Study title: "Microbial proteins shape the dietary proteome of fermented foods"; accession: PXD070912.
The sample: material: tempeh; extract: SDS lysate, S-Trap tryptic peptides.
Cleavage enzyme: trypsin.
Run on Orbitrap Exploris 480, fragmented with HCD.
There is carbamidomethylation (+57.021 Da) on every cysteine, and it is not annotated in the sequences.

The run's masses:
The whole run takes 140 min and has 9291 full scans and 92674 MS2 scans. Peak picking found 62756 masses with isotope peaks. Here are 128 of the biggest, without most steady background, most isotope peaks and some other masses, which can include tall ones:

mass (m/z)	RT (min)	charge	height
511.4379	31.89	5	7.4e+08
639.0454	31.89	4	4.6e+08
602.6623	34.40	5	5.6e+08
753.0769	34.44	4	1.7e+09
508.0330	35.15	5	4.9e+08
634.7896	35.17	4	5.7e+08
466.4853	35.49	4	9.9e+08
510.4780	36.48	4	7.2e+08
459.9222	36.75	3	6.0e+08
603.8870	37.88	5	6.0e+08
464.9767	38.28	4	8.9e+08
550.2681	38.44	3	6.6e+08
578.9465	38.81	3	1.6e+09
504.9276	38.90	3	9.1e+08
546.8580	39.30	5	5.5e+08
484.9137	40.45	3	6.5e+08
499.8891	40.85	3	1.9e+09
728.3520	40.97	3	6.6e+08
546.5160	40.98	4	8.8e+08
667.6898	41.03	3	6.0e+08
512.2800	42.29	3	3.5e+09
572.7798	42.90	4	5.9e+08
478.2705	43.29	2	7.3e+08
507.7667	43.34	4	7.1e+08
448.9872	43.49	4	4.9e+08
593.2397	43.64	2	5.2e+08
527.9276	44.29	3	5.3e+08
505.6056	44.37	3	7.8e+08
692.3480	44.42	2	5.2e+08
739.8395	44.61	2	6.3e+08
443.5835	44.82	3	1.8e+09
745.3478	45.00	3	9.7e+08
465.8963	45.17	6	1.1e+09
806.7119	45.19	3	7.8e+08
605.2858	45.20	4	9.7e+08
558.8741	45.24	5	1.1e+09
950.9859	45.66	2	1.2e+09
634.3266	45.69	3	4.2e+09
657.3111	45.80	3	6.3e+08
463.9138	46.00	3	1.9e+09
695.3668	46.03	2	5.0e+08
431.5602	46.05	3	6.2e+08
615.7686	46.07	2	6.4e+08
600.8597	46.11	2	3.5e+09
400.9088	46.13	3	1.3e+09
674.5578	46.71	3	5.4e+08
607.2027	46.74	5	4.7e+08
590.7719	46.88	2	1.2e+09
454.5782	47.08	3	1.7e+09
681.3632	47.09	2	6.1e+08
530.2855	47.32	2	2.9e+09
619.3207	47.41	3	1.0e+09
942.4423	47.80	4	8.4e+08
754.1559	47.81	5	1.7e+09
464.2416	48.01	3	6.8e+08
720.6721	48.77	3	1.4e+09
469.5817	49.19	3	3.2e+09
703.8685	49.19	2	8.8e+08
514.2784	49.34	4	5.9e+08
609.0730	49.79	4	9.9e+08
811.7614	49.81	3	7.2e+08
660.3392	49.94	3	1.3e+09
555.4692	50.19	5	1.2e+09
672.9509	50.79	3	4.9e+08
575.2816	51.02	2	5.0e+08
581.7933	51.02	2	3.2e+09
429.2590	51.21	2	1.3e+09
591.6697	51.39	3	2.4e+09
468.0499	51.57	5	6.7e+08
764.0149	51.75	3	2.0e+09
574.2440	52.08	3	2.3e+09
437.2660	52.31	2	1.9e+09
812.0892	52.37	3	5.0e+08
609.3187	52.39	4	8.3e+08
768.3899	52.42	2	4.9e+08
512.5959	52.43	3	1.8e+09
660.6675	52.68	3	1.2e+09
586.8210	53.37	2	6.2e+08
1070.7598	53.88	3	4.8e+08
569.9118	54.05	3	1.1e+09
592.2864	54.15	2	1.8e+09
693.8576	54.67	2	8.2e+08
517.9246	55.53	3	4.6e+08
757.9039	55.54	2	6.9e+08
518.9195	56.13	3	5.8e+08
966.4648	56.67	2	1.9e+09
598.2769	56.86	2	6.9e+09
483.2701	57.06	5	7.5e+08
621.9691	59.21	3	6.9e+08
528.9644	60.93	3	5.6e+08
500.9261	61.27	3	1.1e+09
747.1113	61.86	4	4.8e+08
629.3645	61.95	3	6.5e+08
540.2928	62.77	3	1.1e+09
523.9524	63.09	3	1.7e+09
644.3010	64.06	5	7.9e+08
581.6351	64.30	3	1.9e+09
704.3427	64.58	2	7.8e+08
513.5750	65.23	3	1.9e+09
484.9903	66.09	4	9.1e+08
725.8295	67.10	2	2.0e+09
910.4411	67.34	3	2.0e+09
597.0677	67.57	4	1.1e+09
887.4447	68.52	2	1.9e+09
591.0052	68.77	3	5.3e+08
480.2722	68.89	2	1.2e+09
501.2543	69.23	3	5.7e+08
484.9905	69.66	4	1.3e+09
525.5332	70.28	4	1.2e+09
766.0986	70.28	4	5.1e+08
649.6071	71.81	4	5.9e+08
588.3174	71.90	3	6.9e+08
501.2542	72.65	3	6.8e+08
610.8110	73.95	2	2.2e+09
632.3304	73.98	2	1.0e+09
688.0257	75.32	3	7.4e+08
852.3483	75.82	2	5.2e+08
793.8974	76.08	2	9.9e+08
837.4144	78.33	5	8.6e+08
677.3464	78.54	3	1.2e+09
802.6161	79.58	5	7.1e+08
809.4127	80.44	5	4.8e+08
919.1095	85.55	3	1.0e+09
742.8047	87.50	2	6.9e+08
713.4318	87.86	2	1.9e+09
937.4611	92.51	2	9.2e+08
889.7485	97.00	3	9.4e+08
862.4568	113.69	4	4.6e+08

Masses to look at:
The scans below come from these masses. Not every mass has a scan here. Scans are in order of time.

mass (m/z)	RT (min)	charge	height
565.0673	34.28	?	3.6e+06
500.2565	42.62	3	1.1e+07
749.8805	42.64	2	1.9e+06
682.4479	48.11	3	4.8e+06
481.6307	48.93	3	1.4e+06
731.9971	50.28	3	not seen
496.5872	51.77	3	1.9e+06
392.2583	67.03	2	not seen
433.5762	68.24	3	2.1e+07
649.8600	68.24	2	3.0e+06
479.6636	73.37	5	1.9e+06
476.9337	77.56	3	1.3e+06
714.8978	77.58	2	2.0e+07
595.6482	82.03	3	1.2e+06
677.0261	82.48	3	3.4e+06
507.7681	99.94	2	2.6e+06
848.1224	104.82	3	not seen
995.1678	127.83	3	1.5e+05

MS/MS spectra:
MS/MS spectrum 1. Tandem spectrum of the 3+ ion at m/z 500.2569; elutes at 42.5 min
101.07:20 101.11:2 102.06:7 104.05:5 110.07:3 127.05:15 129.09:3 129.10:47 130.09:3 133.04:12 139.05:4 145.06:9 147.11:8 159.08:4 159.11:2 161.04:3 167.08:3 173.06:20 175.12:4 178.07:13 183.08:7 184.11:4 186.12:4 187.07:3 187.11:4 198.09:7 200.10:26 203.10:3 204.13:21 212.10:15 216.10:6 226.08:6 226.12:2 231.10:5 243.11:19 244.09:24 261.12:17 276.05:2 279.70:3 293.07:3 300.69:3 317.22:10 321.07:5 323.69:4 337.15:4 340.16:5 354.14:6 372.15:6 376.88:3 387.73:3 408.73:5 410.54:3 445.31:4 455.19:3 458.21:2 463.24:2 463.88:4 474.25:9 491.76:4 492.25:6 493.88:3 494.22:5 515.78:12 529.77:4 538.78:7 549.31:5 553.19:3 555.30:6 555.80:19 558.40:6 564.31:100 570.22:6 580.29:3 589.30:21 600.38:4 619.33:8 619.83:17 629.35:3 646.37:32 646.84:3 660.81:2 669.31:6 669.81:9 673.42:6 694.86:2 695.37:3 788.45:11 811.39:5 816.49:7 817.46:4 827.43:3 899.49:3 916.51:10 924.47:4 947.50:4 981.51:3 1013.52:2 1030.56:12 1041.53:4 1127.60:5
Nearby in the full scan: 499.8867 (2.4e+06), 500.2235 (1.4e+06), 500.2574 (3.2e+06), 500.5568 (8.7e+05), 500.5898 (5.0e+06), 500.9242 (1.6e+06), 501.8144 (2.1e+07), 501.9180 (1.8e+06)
Peak labels: imm(Q) = 101.07 | imm(K) = 101.11 | y1-H2O = 129.10 | y1-NH3 = 130.09 | a2 = 145.06 | y1 = 147.11 | DA-CO internal = 159.08 | y3²⁺ = 159.11 | b2 = 173.06 | PN-CO internal = 184.11 | y2-H2O = 186.12 | DA internal = 187.07 | y2-NH3 = 187.11 | AQ internal = 200.10 | y2 = 204.13 | PN internal = 212.10 | a3 = 216.10 | b3-H2O = 226.08 | QP internal = 226.12 | NQ internal = 243.11 | b3 = 244.09 | y5²⁺ = 279.70 | y3 = 317.22 | QPN internal = 340.16 | b4-H2O = 354.14 | b4 = 372.15 | y4 = 445.31 | PNQD internal = 455.19 | y9²⁺ = 515.78 | y10-H2O²⁺ = 555.30 | y10-NH3²⁺ = 555.80 | y5 = 558.40 | y10²⁺ = 564.31 | PNQDD internal = 570.22 | y11-H2O²⁺ = 619.33 | y11-NH3²⁺ = 619.83 | y6 = 673.42 | y7 = 788.45 | y8-NH3 = 899.49 | y8 = 916.51 | y9-NH3 = 1013.52 | y9 = 1030.56 | y10 = 1127.60
Interpretation: GDAQPNQDDLKIGK
Match probability: 99%

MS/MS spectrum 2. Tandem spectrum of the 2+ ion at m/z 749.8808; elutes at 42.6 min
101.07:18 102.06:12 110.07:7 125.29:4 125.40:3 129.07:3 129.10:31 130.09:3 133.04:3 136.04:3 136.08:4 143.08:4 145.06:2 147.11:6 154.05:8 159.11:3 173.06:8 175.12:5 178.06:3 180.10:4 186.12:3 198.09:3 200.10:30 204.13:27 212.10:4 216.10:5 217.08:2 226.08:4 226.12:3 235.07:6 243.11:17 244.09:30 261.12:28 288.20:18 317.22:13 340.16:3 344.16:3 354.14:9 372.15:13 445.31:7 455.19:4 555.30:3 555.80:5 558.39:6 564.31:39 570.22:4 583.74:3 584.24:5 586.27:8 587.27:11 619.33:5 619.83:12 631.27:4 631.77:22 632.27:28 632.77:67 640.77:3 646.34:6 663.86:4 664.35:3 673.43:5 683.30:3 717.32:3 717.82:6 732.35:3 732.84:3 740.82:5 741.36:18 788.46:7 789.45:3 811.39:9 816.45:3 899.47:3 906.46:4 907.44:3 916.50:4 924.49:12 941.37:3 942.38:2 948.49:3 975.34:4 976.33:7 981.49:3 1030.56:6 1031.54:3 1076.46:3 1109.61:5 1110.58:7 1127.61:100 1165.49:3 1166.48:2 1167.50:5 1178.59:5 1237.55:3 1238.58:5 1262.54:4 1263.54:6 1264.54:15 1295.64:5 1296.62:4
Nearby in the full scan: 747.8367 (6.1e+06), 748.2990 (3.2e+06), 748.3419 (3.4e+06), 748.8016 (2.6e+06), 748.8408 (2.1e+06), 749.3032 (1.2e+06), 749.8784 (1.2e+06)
Same neutral mass as scan 1, in a different charge state and at about the same time. Shared peaks include that scan's y2, y3, y4, y5, y6, y9, y10 and y10²⁺.
Peak labels: imm(Q) = 101.07 | y1-H2O = 129.10 | y1-NH3 = 130.09 | a2 = 145.06 | y1 = 147.11 | b2 = 173.06 | y2-H2O = 186.12 | AQ internal = 200.10 | y2 = 204.13 | PN internal = 212.10 | a3 = 216.10 | b3-H2O = 226.08 | QP internal = 226.12 | NQ internal = 243.11 | b3 = 244.09 | y3 = 317.22 | QPN internal = 340.16 | a4 = 344.16 | b4-H2O = 354.14 | b4 = 372.15 | y4 = 445.31 | PNQD internal = 455.19 | y10-H2O²⁺ = 555.30 | y10-NH3²⁺ = 555.80 | y5 = 558.39 | y10²⁺ = 564.31 | PNQDD internal = 570.22 | y11-H2O²⁺ = 619.33 | y11-NH3²⁺ = 619.83 | y12²⁺ = 663.86 | y6 = 673.43 | PNQDDL internal = 683.30 | p-NH3²⁺ = 741.36 | b9 = 941.37 | y9 = 1030.56 | y10-NH3 = 1110.58 | y10 = 1127.61 | b12 = 1295.64
Interpretation: GDAQPNQDDLKIGK
Match probability: 99%

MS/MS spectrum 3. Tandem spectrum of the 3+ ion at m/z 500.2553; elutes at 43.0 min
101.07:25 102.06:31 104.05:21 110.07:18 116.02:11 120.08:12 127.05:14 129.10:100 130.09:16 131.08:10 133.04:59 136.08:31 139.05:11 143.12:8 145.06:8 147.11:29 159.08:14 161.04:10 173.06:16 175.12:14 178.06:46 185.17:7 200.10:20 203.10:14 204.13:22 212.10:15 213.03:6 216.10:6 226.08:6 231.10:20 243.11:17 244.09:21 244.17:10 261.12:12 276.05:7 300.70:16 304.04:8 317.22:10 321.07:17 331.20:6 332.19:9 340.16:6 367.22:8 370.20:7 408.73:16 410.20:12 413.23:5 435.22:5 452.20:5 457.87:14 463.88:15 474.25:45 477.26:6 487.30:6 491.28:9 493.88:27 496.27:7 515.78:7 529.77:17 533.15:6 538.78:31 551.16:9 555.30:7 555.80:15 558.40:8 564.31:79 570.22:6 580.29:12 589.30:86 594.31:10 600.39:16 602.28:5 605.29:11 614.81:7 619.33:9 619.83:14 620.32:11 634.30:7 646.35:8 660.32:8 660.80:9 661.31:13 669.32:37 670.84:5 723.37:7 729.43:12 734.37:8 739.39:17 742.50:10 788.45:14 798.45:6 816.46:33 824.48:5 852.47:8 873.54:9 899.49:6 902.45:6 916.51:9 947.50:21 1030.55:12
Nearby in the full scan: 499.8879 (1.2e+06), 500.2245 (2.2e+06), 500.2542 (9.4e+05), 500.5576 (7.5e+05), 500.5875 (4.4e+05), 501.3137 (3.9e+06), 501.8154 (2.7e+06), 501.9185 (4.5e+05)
The same neutral mass as scan 2, at another charge and at about the same time. The peaks in common include scan 2's b2, b3, y1, y2, y3, y5, y9 and y10²⁺.
Peak labels: imm(Q) = 101.07 | y1-H2O = 129.10 | y1-NH3 = 130.09 | a2 = 145.06 | y1 = 147.11 | b2 = 173.06 | y2 = 204.13 | a3 = 216.10 | b3-H2O = 226.08 | b3 = 244.09 | y3 = 317.22 | y9²⁺ = 515.78 | y10-H2O²⁺ = 555.30 | y10-NH3²⁺ = 555.80 | y5 = 558.40 | y10²⁺ = 564.31 | y11-H2O²⁺ = 619.33 | y11-NH3²⁺ = 619.83 | y7 = 788.45 | y8-NH3 = 899.49 | y8 = 916.51 | y9 = 1030.55
Interpretation: GDAQPNQDDLKIGK
Match probability: 99%
Probable second peptide in the scan: CCTEMSELRSPK (3+), giving y2 = 244.17 | b2 = 321.07 | y3 = 331.20 | b4 = 551.16 | y5 = 600.39 | y6 = 729.43 | y7 = 816.46 | y8 = 947.50

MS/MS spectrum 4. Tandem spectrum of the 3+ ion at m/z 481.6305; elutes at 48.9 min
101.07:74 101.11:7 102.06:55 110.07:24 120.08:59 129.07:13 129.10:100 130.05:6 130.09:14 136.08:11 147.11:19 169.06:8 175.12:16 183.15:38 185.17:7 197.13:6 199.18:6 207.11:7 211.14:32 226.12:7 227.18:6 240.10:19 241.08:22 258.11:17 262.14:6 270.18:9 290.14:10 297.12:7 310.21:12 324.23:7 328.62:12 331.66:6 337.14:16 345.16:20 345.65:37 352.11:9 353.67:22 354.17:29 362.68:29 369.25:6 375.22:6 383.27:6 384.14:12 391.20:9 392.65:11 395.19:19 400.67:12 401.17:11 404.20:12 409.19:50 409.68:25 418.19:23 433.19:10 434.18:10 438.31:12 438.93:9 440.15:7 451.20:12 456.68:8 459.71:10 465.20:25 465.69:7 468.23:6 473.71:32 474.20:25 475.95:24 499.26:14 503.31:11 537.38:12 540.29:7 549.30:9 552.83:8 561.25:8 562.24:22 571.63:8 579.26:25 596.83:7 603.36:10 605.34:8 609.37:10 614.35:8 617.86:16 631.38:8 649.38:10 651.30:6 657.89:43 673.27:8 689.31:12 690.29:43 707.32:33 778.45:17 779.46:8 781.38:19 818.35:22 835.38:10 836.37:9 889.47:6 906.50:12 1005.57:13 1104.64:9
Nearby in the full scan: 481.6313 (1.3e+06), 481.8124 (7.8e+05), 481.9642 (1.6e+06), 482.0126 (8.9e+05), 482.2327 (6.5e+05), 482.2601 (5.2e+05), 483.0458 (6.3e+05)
Peak labels: imm(Q) = 101.07 | a1 = 101.11 | imm(F) = 120.08 | y1-H2O = 129.10 | y1-NH3 = 130.09 | y1 = 147.11 | b4-NH3²⁺ = 211.14 | y2 = 262.14 | PLV internal = 310.21 | y3 = 375.22 | QFQ internal = 404.20 | b4 = 438.31 | y11³⁺ = 438.93 | p-NH3³⁺ = 475.95 | y4 = 503.31 | b5 = 537.38 | y9²⁺ = 552.83 | y10²⁺ = 609.37 | y5-NH3 = 614.35 | y5 = 631.38 | y11-NH3²⁺ = 649.38 | y11²⁺ = 657.89 | y6 = 778.45 | y7-NH3 = 889.47 | y7 = 906.50 | y8 = 1005.57 | y9 = 1104.64
Interpretation: KPLVVQFQKLDK
Match probability: 99%

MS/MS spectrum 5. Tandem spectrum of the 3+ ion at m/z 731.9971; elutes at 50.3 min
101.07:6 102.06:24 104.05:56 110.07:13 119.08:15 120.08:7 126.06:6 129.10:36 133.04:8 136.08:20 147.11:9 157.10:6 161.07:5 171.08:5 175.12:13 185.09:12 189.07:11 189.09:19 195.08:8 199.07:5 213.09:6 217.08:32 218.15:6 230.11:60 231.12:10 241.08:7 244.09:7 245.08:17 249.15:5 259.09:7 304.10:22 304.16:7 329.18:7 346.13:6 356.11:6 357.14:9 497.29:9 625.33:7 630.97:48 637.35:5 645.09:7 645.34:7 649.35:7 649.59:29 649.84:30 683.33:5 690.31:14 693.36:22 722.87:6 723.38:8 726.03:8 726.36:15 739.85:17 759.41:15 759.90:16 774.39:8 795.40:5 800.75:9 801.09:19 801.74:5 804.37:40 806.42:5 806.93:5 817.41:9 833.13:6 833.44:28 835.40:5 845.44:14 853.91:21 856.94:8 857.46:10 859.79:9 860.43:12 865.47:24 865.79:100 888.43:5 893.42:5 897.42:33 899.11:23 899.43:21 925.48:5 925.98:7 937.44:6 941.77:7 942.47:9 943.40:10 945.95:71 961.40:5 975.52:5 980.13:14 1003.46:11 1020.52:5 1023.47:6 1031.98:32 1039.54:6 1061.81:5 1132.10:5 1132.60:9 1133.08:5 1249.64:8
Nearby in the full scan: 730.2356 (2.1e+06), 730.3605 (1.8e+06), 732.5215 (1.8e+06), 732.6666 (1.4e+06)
Peak labels: imm(Q) = 101.07 | imm(E) = 102.06 | imm(M) = 104.05 | y1-H2O = 129.10 | y1 = 147.11 | a2 = 161.07 | b2 = 189.07 | y2 = 218.15 | b3 = 304.10 | GDPS internal = 357.14 | y17³⁺ = 630.97 | y12²⁺ = 690.31 | y13²⁺ = 739.85 | y14²⁺ = 804.37 | y15²⁺ = 853.91 | y8-H2O = 888.43 | y16²⁺ = 897.42 | y17-NH3²⁺ = 937.44 | y17²⁺ = 945.95 | y18²⁺ = 1003.46 | y19-NH3²⁺ = 1023.47 | y19²⁺ = 1031.98
Interpretation: MGDPSVEVTEENRDASQMAK
Match probability: 99%

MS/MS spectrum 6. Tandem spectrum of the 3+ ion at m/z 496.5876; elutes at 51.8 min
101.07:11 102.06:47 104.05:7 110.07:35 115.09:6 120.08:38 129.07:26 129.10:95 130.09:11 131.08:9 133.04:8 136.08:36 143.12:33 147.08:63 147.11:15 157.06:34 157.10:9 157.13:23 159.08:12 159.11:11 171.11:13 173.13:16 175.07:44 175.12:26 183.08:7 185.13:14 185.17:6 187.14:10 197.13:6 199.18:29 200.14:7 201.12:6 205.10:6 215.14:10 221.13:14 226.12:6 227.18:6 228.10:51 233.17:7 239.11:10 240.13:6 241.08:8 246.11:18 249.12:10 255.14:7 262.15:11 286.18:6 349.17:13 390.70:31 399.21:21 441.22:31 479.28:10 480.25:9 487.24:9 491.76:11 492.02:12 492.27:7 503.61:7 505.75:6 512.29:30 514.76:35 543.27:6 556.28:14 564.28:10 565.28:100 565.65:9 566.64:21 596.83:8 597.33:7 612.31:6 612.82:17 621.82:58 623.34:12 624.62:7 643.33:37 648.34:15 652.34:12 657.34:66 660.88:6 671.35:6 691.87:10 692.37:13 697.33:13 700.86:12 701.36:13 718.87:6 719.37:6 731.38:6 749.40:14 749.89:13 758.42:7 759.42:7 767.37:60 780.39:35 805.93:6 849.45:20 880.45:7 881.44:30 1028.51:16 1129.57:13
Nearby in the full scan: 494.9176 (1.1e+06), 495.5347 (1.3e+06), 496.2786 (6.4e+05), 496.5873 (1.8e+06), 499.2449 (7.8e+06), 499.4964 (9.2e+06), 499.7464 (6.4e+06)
Peak labels: imm(M) = 104.05 | imm(H) = 110.07 | imm(F) = 120.08 | SA-CO internal = 131.08 | a2 = 147.08 | b2-H2O = 157.06 | AL-CO internal = 157.13 | SA internal = 159.08 | b2 = 175.07 | y1 = 175.12 | AL internal = 185.13 | LT-CO internal = 187.14 | LT-H2O internal = 197.13 | LT internal = 215.14 | TF-CO internal = 221.13 | b3-H2O = 228.10 | TH internal = 239.11 | b3 = 246.11 | TF internal = 249.12 | y2 = 262.15 | ALT internal = 286.18 | y6²⁺ = 390.70 | y3 = 399.21 | y7²⁺ = 441.22 | y8-H2O²⁺ = 505.75 | y4 = 512.29 | y8²⁺ = 514.76 | y9-H2O²⁺ = 556.28 | y9²⁺ = 565.28 | y10-H2O²⁺ = 612.82 | y10²⁺ = 621.82 | y5 = 643.33 | y11-H2O²⁺ = 648.34 | y11²⁺ = 657.34 | y12²⁺ = 700.86 | y12²⁺ iso1 = 701.36 | y6 = 780.39 | y7 = 881.44 | y8 = 1028.51 | y9 = 1129.57
Interpretation: SSALTFTHMLHSR
Match probability: 99%

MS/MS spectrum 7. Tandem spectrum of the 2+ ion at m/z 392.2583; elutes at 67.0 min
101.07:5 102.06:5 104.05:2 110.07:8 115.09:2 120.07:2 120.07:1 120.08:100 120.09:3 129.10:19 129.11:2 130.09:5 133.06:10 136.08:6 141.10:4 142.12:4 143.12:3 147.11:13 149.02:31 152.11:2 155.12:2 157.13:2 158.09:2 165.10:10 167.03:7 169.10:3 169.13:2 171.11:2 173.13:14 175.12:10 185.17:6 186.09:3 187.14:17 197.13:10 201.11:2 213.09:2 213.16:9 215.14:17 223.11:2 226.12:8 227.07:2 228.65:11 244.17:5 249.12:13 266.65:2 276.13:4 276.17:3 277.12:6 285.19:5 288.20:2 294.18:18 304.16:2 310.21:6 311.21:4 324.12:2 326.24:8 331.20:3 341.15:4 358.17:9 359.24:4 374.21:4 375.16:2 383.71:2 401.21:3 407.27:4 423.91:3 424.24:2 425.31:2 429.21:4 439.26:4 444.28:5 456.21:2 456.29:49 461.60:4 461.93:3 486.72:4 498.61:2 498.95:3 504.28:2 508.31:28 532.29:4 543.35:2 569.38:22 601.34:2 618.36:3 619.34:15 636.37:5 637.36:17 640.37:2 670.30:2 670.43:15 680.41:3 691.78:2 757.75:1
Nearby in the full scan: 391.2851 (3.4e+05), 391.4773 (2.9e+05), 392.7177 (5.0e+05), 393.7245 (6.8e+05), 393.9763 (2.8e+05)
Peak labels: imm(R) = 129.11 | y1-NH3 = 158.09 | y1 = 175.12 | a2 = 187.14 | b2-H2O = 197.13 | b2 = 215.14 | y4²⁺ = 228.65 | y5²⁺ = 285.19 | y2 = 288.20 | b3-H2O = 310.21 | y3 = 359.24 | b4-H2O = 407.27 | y4-NH3 = 439.26 | y4 = 456.29 | y5 = 569.38 | y6 = 670.43
Interpretation: LTLPALR
Match probability: 99%

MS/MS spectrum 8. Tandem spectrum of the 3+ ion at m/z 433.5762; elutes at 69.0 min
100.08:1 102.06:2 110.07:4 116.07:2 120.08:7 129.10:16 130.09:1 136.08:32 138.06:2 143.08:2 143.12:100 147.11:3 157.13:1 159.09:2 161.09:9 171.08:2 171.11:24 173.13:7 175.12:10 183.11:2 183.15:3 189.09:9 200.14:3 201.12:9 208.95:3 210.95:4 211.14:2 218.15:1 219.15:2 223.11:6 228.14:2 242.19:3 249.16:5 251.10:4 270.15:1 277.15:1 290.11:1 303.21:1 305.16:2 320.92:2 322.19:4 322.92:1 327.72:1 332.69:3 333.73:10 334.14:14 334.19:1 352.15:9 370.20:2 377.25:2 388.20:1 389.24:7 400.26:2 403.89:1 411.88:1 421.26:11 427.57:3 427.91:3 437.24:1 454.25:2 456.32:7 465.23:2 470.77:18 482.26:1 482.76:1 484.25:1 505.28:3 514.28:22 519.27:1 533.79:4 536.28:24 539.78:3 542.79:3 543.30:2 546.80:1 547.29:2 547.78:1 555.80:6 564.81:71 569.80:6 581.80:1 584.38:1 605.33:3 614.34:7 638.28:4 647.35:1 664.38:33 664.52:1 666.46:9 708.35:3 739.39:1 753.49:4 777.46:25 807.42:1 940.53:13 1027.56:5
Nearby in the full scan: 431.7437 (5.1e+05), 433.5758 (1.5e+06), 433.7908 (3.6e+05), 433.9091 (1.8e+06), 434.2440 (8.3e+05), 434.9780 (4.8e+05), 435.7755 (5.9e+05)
Peak labels: imm(F) = 120.08 | imm(Y) = 136.08 | a2 = 143.12 | TS-CO internal = 161.09 | TS-H2O internal = 171.08 | b2 = 171.11 | VT-CO internal = 173.13 | y1 = 175.12 | VT-H2O internal = 183.11 | TS internal = 189.09 | VT internal = 201.12 | SY-CO internal = 223.11 | LK internal = 242.19 | YL-CO internal = 249.16 | SY internal = 251.10 | YL internal = 277.15 | y2-NH3 = 305.16 | y2 = 322.19 | y5²⁺ = 332.69 | TSY-H2O internal = 334.14 | TSY internal = 352.15 | y6²⁺ = 389.24 | y3 = 421.26 | p-H2O³⁺ = 427.57 | p-H2O³⁺ iso1 = 427.91 | TSYL internal = 465.23 | y7²⁺ = 470.77 | y8-H2O²⁺ = 505.28 | y8²⁺ = 514.28 | y4 = 536.28 | y9-H2O²⁺ = 555.80 | y9²⁺ = 564.81 | y10-H2O²⁺ = 605.33 | y10²⁺ = 614.34 | y5-NH3 = 647.35 | y5 = 664.38 | y6 = 777.46 | y7 = 940.53 | y8 = 1027.56
Interpretation: AVTSYLKDVFR
Match probability: 99%

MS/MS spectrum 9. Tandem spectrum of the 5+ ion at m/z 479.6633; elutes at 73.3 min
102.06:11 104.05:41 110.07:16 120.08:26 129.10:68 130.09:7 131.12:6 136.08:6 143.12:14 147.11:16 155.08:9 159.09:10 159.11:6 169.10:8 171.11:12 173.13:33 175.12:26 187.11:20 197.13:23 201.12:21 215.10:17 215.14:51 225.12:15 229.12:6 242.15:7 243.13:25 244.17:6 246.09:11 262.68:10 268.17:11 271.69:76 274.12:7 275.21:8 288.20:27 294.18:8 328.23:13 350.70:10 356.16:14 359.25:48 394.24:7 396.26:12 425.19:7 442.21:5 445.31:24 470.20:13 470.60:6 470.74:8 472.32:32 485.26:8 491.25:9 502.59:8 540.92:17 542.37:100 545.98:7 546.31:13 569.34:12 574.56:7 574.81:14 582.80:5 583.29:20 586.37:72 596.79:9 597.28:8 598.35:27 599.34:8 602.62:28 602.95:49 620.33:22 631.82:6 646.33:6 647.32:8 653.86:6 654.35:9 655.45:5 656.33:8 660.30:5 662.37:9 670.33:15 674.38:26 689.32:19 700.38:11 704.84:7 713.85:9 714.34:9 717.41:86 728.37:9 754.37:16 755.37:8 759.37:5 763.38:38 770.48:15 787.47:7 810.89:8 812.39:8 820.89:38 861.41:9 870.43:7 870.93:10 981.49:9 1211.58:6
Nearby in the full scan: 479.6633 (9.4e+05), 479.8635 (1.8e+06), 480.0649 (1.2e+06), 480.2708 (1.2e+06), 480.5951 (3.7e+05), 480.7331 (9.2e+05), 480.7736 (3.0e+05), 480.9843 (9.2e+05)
Peak labels: imm(E) = 102.06 | imm(H) = 110.07 | imm(F) = 120.08 | y1-H2O = 129.10 | y1-NH3 = 130.09 | y1 = 147.11 | imm(W) = 159.09 | a2 = 187.11 | b2 = 215.10 | LPG internal = 268.17 | y5²⁺ = 271.69 | y2 = 275.21 | y6²⁺ = 328.23 | PGLK internal = 396.26 | y4 = 445.31 | y5 = 542.37 | y15³⁺ = 545.98 | y15³⁺ iso1 = 546.31 | b10²⁺ = 596.79 | b11²⁺ = 646.33 | y6 = 655.45 | b13-H2O²⁺ = 754.37 | b6 = 759.37 | b13²⁺ = 763.38 | y7 = 770.48
Interpretation: VDWKETPQAHVFSVDLPGLKK
Match probability: 99%

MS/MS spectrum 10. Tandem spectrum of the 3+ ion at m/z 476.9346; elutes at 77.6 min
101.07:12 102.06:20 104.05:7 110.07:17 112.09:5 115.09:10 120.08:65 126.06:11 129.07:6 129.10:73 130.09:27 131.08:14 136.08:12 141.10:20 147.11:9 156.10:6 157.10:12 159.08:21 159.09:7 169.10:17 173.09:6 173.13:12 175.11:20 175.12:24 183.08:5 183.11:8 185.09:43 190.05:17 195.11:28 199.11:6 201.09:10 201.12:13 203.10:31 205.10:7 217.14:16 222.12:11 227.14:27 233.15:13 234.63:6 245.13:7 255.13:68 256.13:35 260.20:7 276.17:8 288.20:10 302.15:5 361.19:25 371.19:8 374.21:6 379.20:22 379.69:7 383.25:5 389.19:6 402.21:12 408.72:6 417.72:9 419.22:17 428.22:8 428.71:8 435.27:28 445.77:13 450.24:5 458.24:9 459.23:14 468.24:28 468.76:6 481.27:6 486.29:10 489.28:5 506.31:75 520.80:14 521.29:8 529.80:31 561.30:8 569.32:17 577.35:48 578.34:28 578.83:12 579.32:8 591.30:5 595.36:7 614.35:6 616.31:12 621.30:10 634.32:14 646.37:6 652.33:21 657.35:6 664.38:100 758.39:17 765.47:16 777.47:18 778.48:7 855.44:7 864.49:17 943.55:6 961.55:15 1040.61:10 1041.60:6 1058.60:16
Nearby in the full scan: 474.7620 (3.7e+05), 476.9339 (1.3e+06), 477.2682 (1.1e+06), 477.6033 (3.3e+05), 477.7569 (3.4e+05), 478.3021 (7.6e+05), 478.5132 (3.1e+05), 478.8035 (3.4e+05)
Peak labels: imm(R-NH3) = 112.09 | imm(F) = 120.08 | SA-CO internal = 131.08 | AP-CO internal = 141.10 | SA internal = 159.08 | AP internal = 169.10 | TA internal = 173.09 | SL-CO internal = 173.13 | a2 = 175.11 | y1 = 175.12 | SL-H2O internal = 183.11 | b2-H2O = 185.09 | PP internal = 195.11 | SL internal = 201.12 | b2 = 203.10 | b3-H2O = 256.13 | y2 = 288.20 | b4 = 371.19 | PPPS internal = 379.20 | y3 = 435.27 | b5-H2O = 450.24 | b5 = 468.24 | y9²⁺ = 481.27 | y4-NH3 = 489.28 | y4 = 506.31 | y10-H2O²⁺ = 520.80 | y10-NH3²⁺ = 521.29 | y10²⁺ = 529.80 | y11-H2O²⁺ = 569.32 | y5 = 577.35 | y11²⁺ = 578.34 | b7-H2O = 634.32 | y6-H2O = 646.37 | b7 = 652.33 | y6 = 664.38 | y7 = 777.47 | y8 = 864.49 | y9-H2O = 943.55 | y9 = 961.55 | y10-H2O = 1040.61 | y10 = 1058.60
Interpretation: TTAPPPSLSAAFLR
Match probability: 99%

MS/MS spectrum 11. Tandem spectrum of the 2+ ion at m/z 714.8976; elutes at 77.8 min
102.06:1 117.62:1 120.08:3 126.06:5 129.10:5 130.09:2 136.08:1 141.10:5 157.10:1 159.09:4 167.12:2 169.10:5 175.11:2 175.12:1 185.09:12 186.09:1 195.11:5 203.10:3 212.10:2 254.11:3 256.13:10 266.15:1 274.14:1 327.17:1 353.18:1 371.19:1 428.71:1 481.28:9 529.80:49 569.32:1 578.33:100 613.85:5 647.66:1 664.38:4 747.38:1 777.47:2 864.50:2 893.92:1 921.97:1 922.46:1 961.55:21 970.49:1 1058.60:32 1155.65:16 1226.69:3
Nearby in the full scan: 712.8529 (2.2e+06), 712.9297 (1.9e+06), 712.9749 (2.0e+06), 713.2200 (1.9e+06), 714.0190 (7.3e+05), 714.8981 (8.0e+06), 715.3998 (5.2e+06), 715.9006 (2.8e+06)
Same neutral mass as scan 10, in a different charge state and at about the same time. Recurring here: that scan's y6, y7, y8, y9, y9²⁺, y10, y10²⁺ and y11²⁺.
Peak labels: imm(F) = 120.08 | AP-CO internal = 141.10 | PP-CO internal = 167.12 | AP internal = 169.10 | a2 = 175.11 | y1 = 175.12 | b2-H2O = 185.09 | PP internal = 195.11 | b2 = 203.10 | b3-H2O = 256.13 | APP internal = 266.15 | b3 = 274.14 | b4-H2O = 353.18 | b4 = 371.19 | y9²⁺ = 481.28 | y10²⁺ = 529.80 | y11-H2O²⁺ = 569.32 | y11²⁺ = 578.33 | y12²⁺ = 613.85 | y6 = 664.38 | y7 = 777.47 | y8 = 864.50 | y9 = 961.55 | y10 = 1058.60 | y11 = 1155.65 | y12 = 1226.69
Interpretation: TTAPPPSLSAAFLR
Match probability: 99%

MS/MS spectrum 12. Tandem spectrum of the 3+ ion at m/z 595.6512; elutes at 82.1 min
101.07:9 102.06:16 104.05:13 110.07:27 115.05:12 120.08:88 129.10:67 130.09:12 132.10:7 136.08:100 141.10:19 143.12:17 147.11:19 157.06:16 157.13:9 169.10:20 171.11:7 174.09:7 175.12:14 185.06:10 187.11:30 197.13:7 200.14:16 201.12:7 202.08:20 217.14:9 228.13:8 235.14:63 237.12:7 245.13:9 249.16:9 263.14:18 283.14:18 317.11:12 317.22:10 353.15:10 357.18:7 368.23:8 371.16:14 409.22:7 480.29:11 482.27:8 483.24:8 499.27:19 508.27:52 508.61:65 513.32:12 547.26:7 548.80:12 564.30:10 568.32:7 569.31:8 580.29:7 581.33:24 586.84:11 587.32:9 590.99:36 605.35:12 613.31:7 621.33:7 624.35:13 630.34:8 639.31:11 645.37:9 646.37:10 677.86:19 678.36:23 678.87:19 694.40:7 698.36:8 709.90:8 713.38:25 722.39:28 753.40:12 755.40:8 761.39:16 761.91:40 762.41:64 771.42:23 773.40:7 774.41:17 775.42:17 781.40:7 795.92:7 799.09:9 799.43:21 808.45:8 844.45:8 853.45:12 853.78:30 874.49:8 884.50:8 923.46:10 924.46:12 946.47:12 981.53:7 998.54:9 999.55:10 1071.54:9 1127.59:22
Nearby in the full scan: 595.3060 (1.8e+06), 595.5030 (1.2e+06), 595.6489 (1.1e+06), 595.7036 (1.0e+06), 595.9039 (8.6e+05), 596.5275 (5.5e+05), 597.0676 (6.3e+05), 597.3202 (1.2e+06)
Peak labels: imm(E) = 102.06 | imm(F) = 120.08 | imm(Y) = 136.08 | y1 = 175.12 | a2 = 235.14 | b2-H2O = 245.13 | b2 = 263.14 | PAN internal = 283.14 | y3 = 409.22 | y13³⁺ = 508.27 | y13³⁺ iso1 = 508.61 | y9²⁺ = 564.30 | y5 = 624.35 | PANIEN internal = 639.31 | y11²⁺ = 677.86 | y11²⁺ iso1 = 678.36 | y12²⁺ = 713.38 | y6-H2O = 753.40 | b13-H2O²⁺ = 761.39 | y13²⁺ = 761.91 | y13²⁺ iso1 = 762.41 | y6 = 771.42 | y7 = 884.50 | y8-NH3 = 981.53 | y8 = 998.54 | y8 iso1 = 999.55 | y9 = 1127.59
Interpretation: YVPANIENIFSKYAR
Match probability: 99%

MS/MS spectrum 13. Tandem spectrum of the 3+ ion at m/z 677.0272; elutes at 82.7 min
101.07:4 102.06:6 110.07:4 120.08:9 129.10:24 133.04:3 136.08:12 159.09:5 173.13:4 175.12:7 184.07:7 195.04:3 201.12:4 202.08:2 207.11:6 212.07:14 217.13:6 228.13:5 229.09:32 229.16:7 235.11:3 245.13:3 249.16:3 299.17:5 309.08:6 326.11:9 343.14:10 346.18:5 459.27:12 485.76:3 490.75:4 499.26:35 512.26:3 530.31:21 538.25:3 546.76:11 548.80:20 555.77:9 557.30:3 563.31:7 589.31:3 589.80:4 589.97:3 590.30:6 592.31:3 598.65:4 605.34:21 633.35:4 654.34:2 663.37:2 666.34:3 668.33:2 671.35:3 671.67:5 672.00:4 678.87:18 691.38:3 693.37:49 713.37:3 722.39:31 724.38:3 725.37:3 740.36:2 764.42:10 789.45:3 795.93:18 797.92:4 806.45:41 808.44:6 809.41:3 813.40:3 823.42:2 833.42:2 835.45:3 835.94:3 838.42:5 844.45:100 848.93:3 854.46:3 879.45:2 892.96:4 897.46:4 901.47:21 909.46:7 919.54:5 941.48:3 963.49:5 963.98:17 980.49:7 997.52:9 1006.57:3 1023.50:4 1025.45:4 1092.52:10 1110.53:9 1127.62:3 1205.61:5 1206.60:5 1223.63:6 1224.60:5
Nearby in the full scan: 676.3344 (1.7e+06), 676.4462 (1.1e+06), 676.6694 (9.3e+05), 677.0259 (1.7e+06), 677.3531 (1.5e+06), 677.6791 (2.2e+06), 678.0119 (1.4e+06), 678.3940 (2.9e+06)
Peak labels: imm(H) = 110.07 | imm(Y) = 136.08 | y1 = 175.12 | LNA internal = 299.17 | y3 = 346.18 | y4 = 459.27 | b9²⁺ = 512.26 | y5 = 530.31 | b10-H2O²⁺ = 546.76 | b10²⁺ = 555.77 | p-NH3³⁺ = 671.35 | p-NH3³⁺ iso1 = 671.67 | y6 = 693.37 | b6 = 724.38 | y7 = 806.45 | b7 = 838.42 | b8 = 909.46 | y8 = 919.54 | y9 = 1006.57 | b9 = 1023.50 | b10-H2O = 1092.52 | b10 = 1110.53 | b11-H2O = 1205.61 | b11-NH3 = 1206.60 | b11 = 1223.63
Interpretation: VPHYNLNANSIIYALNGR
Match probability: 99%

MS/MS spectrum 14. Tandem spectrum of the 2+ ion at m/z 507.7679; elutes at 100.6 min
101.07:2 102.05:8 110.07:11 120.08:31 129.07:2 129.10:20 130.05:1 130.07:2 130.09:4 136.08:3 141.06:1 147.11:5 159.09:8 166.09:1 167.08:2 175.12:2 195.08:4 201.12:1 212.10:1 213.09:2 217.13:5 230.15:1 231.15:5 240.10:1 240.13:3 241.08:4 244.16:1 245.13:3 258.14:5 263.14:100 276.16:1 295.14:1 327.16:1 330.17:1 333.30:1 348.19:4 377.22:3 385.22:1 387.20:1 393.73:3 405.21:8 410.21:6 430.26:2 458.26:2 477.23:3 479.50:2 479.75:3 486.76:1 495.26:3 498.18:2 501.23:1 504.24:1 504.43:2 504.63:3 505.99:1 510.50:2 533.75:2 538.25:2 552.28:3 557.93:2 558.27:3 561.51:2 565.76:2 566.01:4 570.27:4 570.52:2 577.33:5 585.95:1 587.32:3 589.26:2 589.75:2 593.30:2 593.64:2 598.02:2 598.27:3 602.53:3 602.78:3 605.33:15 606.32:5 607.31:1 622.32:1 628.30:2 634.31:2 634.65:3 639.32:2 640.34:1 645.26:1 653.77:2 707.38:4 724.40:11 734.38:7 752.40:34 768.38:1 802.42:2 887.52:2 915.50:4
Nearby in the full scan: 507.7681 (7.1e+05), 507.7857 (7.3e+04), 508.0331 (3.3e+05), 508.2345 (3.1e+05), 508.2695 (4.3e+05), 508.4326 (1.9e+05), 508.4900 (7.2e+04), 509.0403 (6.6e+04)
Peak labels: imm(E) = 102.05 | imm(F) = 120.08 | y1 = 166.09 | SL internal = 201.12 | a2 = 230.15 | b2-H2O = 240.13 | y2-H2O = 245.13 | b2 = 258.14 | y2 = 263.14 | FF internal = 295.14 | b3-H2O = 327.16 | ESL internal = 330.17 | SLF internal = 348.19 | y3 = 410.21 | b4 = 458.26 | ESLF internal = 477.23 | SLFF internal = 495.26 | a5 = 577.33 | b5-H2O = 587.32 | b5 = 605.33 | a6 = 724.40 | b6-H2O = 734.38 | b6 = 752.40
Interpretation: KESLFFPF
Match probability: 98%

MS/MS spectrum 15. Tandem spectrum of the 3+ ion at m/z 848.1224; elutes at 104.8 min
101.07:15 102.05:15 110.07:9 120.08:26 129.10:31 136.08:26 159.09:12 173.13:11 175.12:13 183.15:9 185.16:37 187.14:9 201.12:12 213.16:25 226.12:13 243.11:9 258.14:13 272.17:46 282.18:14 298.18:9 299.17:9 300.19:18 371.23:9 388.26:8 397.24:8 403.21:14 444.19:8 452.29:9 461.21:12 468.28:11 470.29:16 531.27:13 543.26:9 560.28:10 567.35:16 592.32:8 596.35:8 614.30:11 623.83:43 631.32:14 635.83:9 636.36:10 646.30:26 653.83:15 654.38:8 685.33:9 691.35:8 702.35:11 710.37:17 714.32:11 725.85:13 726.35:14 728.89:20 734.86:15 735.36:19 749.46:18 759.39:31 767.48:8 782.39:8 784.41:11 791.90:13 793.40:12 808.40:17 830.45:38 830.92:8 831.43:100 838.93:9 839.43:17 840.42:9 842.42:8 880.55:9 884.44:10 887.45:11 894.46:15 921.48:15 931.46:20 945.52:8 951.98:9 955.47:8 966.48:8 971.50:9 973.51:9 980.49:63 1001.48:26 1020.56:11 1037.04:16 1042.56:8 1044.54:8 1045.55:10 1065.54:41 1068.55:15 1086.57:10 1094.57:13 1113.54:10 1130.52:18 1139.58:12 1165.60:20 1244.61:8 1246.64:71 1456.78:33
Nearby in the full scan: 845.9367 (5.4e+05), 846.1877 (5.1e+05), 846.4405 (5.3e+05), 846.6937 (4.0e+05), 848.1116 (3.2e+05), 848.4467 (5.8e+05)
Peak labels: imm(E) = 102.05 | y1 = 175.12 | a2 = 185.16 | b2 = 213.16 | SLG internal = 258.14 | b3-H2O = 282.18 | b3 = 300.19 | ISLG internal = 371.23 | b5-H2O = 452.29 | b5 = 470.29 | y5 = 592.32 | y11²⁺ = 623.83 | y13²⁺ = 728.89 | y14-H2O²⁺ = 784.41 | y7 = 808.40 | y16²⁺ = 894.46 | y8 = 921.48 | y17²⁺ = 951.98 | y18²⁺ = 980.49 | y9 = 1020.56 | y19²⁺ = 1037.04 | y20²⁺ = 1065.54 | b11-H2O = 1068.55 | b11 = 1086.57 | y22²⁺ = 1165.60 | y11 = 1246.64 | y13 = 1456.78
Interpretation: VISLGIGDTTEPIPEVITDAMSKR
Match probability: 99%

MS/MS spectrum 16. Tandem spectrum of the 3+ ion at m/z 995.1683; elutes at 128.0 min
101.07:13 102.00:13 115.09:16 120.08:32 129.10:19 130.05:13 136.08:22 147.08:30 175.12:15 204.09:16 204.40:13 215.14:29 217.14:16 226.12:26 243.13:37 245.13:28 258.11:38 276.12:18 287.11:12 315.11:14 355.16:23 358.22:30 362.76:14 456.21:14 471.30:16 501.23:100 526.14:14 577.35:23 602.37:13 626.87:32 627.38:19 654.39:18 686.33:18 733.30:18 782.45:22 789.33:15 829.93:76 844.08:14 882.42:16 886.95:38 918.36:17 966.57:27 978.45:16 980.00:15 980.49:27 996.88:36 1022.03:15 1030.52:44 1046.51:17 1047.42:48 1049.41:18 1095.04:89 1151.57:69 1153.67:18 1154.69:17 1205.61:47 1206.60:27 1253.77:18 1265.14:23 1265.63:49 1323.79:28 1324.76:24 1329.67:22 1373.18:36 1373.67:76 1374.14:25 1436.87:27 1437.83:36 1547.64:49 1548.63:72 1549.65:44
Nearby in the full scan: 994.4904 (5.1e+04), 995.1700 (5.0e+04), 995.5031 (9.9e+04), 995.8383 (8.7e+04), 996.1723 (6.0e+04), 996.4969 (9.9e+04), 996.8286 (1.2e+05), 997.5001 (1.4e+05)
Peak labels: imm(Q) = 101.07 | imm(F) = 120.08 | y1-NH3 = 130.05 | y1 = 147.08 | a2 = 217.14 | b2 = 245.13 | y2-H2O = 258.11 | y2 = 276.12 | PGC internal = 315.11 | EPQ internal = 355.16 | b3 = 358.22 | b4 = 471.30 | y4 = 501.23 | b12²⁺ = 577.35 | b13²⁺ = 626.87 | PETFEE internal = 733.30 | b12 = 1153.67 | b14 = 1323.79 | b15 = 1436.87 | y13 = 1547.64
Interpretation: MIIIAQGKGALGVAIPGCPETFEEPQEQ
Match probability: 90%

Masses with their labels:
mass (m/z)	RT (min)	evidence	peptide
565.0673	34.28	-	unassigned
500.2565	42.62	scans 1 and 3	GDAQPNQDDLKIGK
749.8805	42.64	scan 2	GDAQPNQDDLKIGK
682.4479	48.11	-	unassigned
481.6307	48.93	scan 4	KPLVVQFQKLDK
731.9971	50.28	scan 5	MGDPSVEVTEENRDASQMAK
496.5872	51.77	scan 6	SSALTFTHMLHSR
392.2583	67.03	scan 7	LTLPALR
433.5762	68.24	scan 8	AVTSYLKDVFR
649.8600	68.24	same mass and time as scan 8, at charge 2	AVTSYLKDVFR
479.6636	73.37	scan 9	VDWKETPQAHVFSVDLPGLKK
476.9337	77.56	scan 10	TTAPPPSLSAAFLR
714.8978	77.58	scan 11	TTAPPPSLSAAFLR
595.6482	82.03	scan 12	YVPANIENIFSKYAR
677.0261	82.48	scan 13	VPHYNLNANSIIYALNGR
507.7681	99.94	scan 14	KESLFFPF
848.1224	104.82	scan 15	VISLGIGDTTEPIPEVITDAMSKR
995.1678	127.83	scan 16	MIIIAQGKGALGVAIPGCPETFEEPQEQ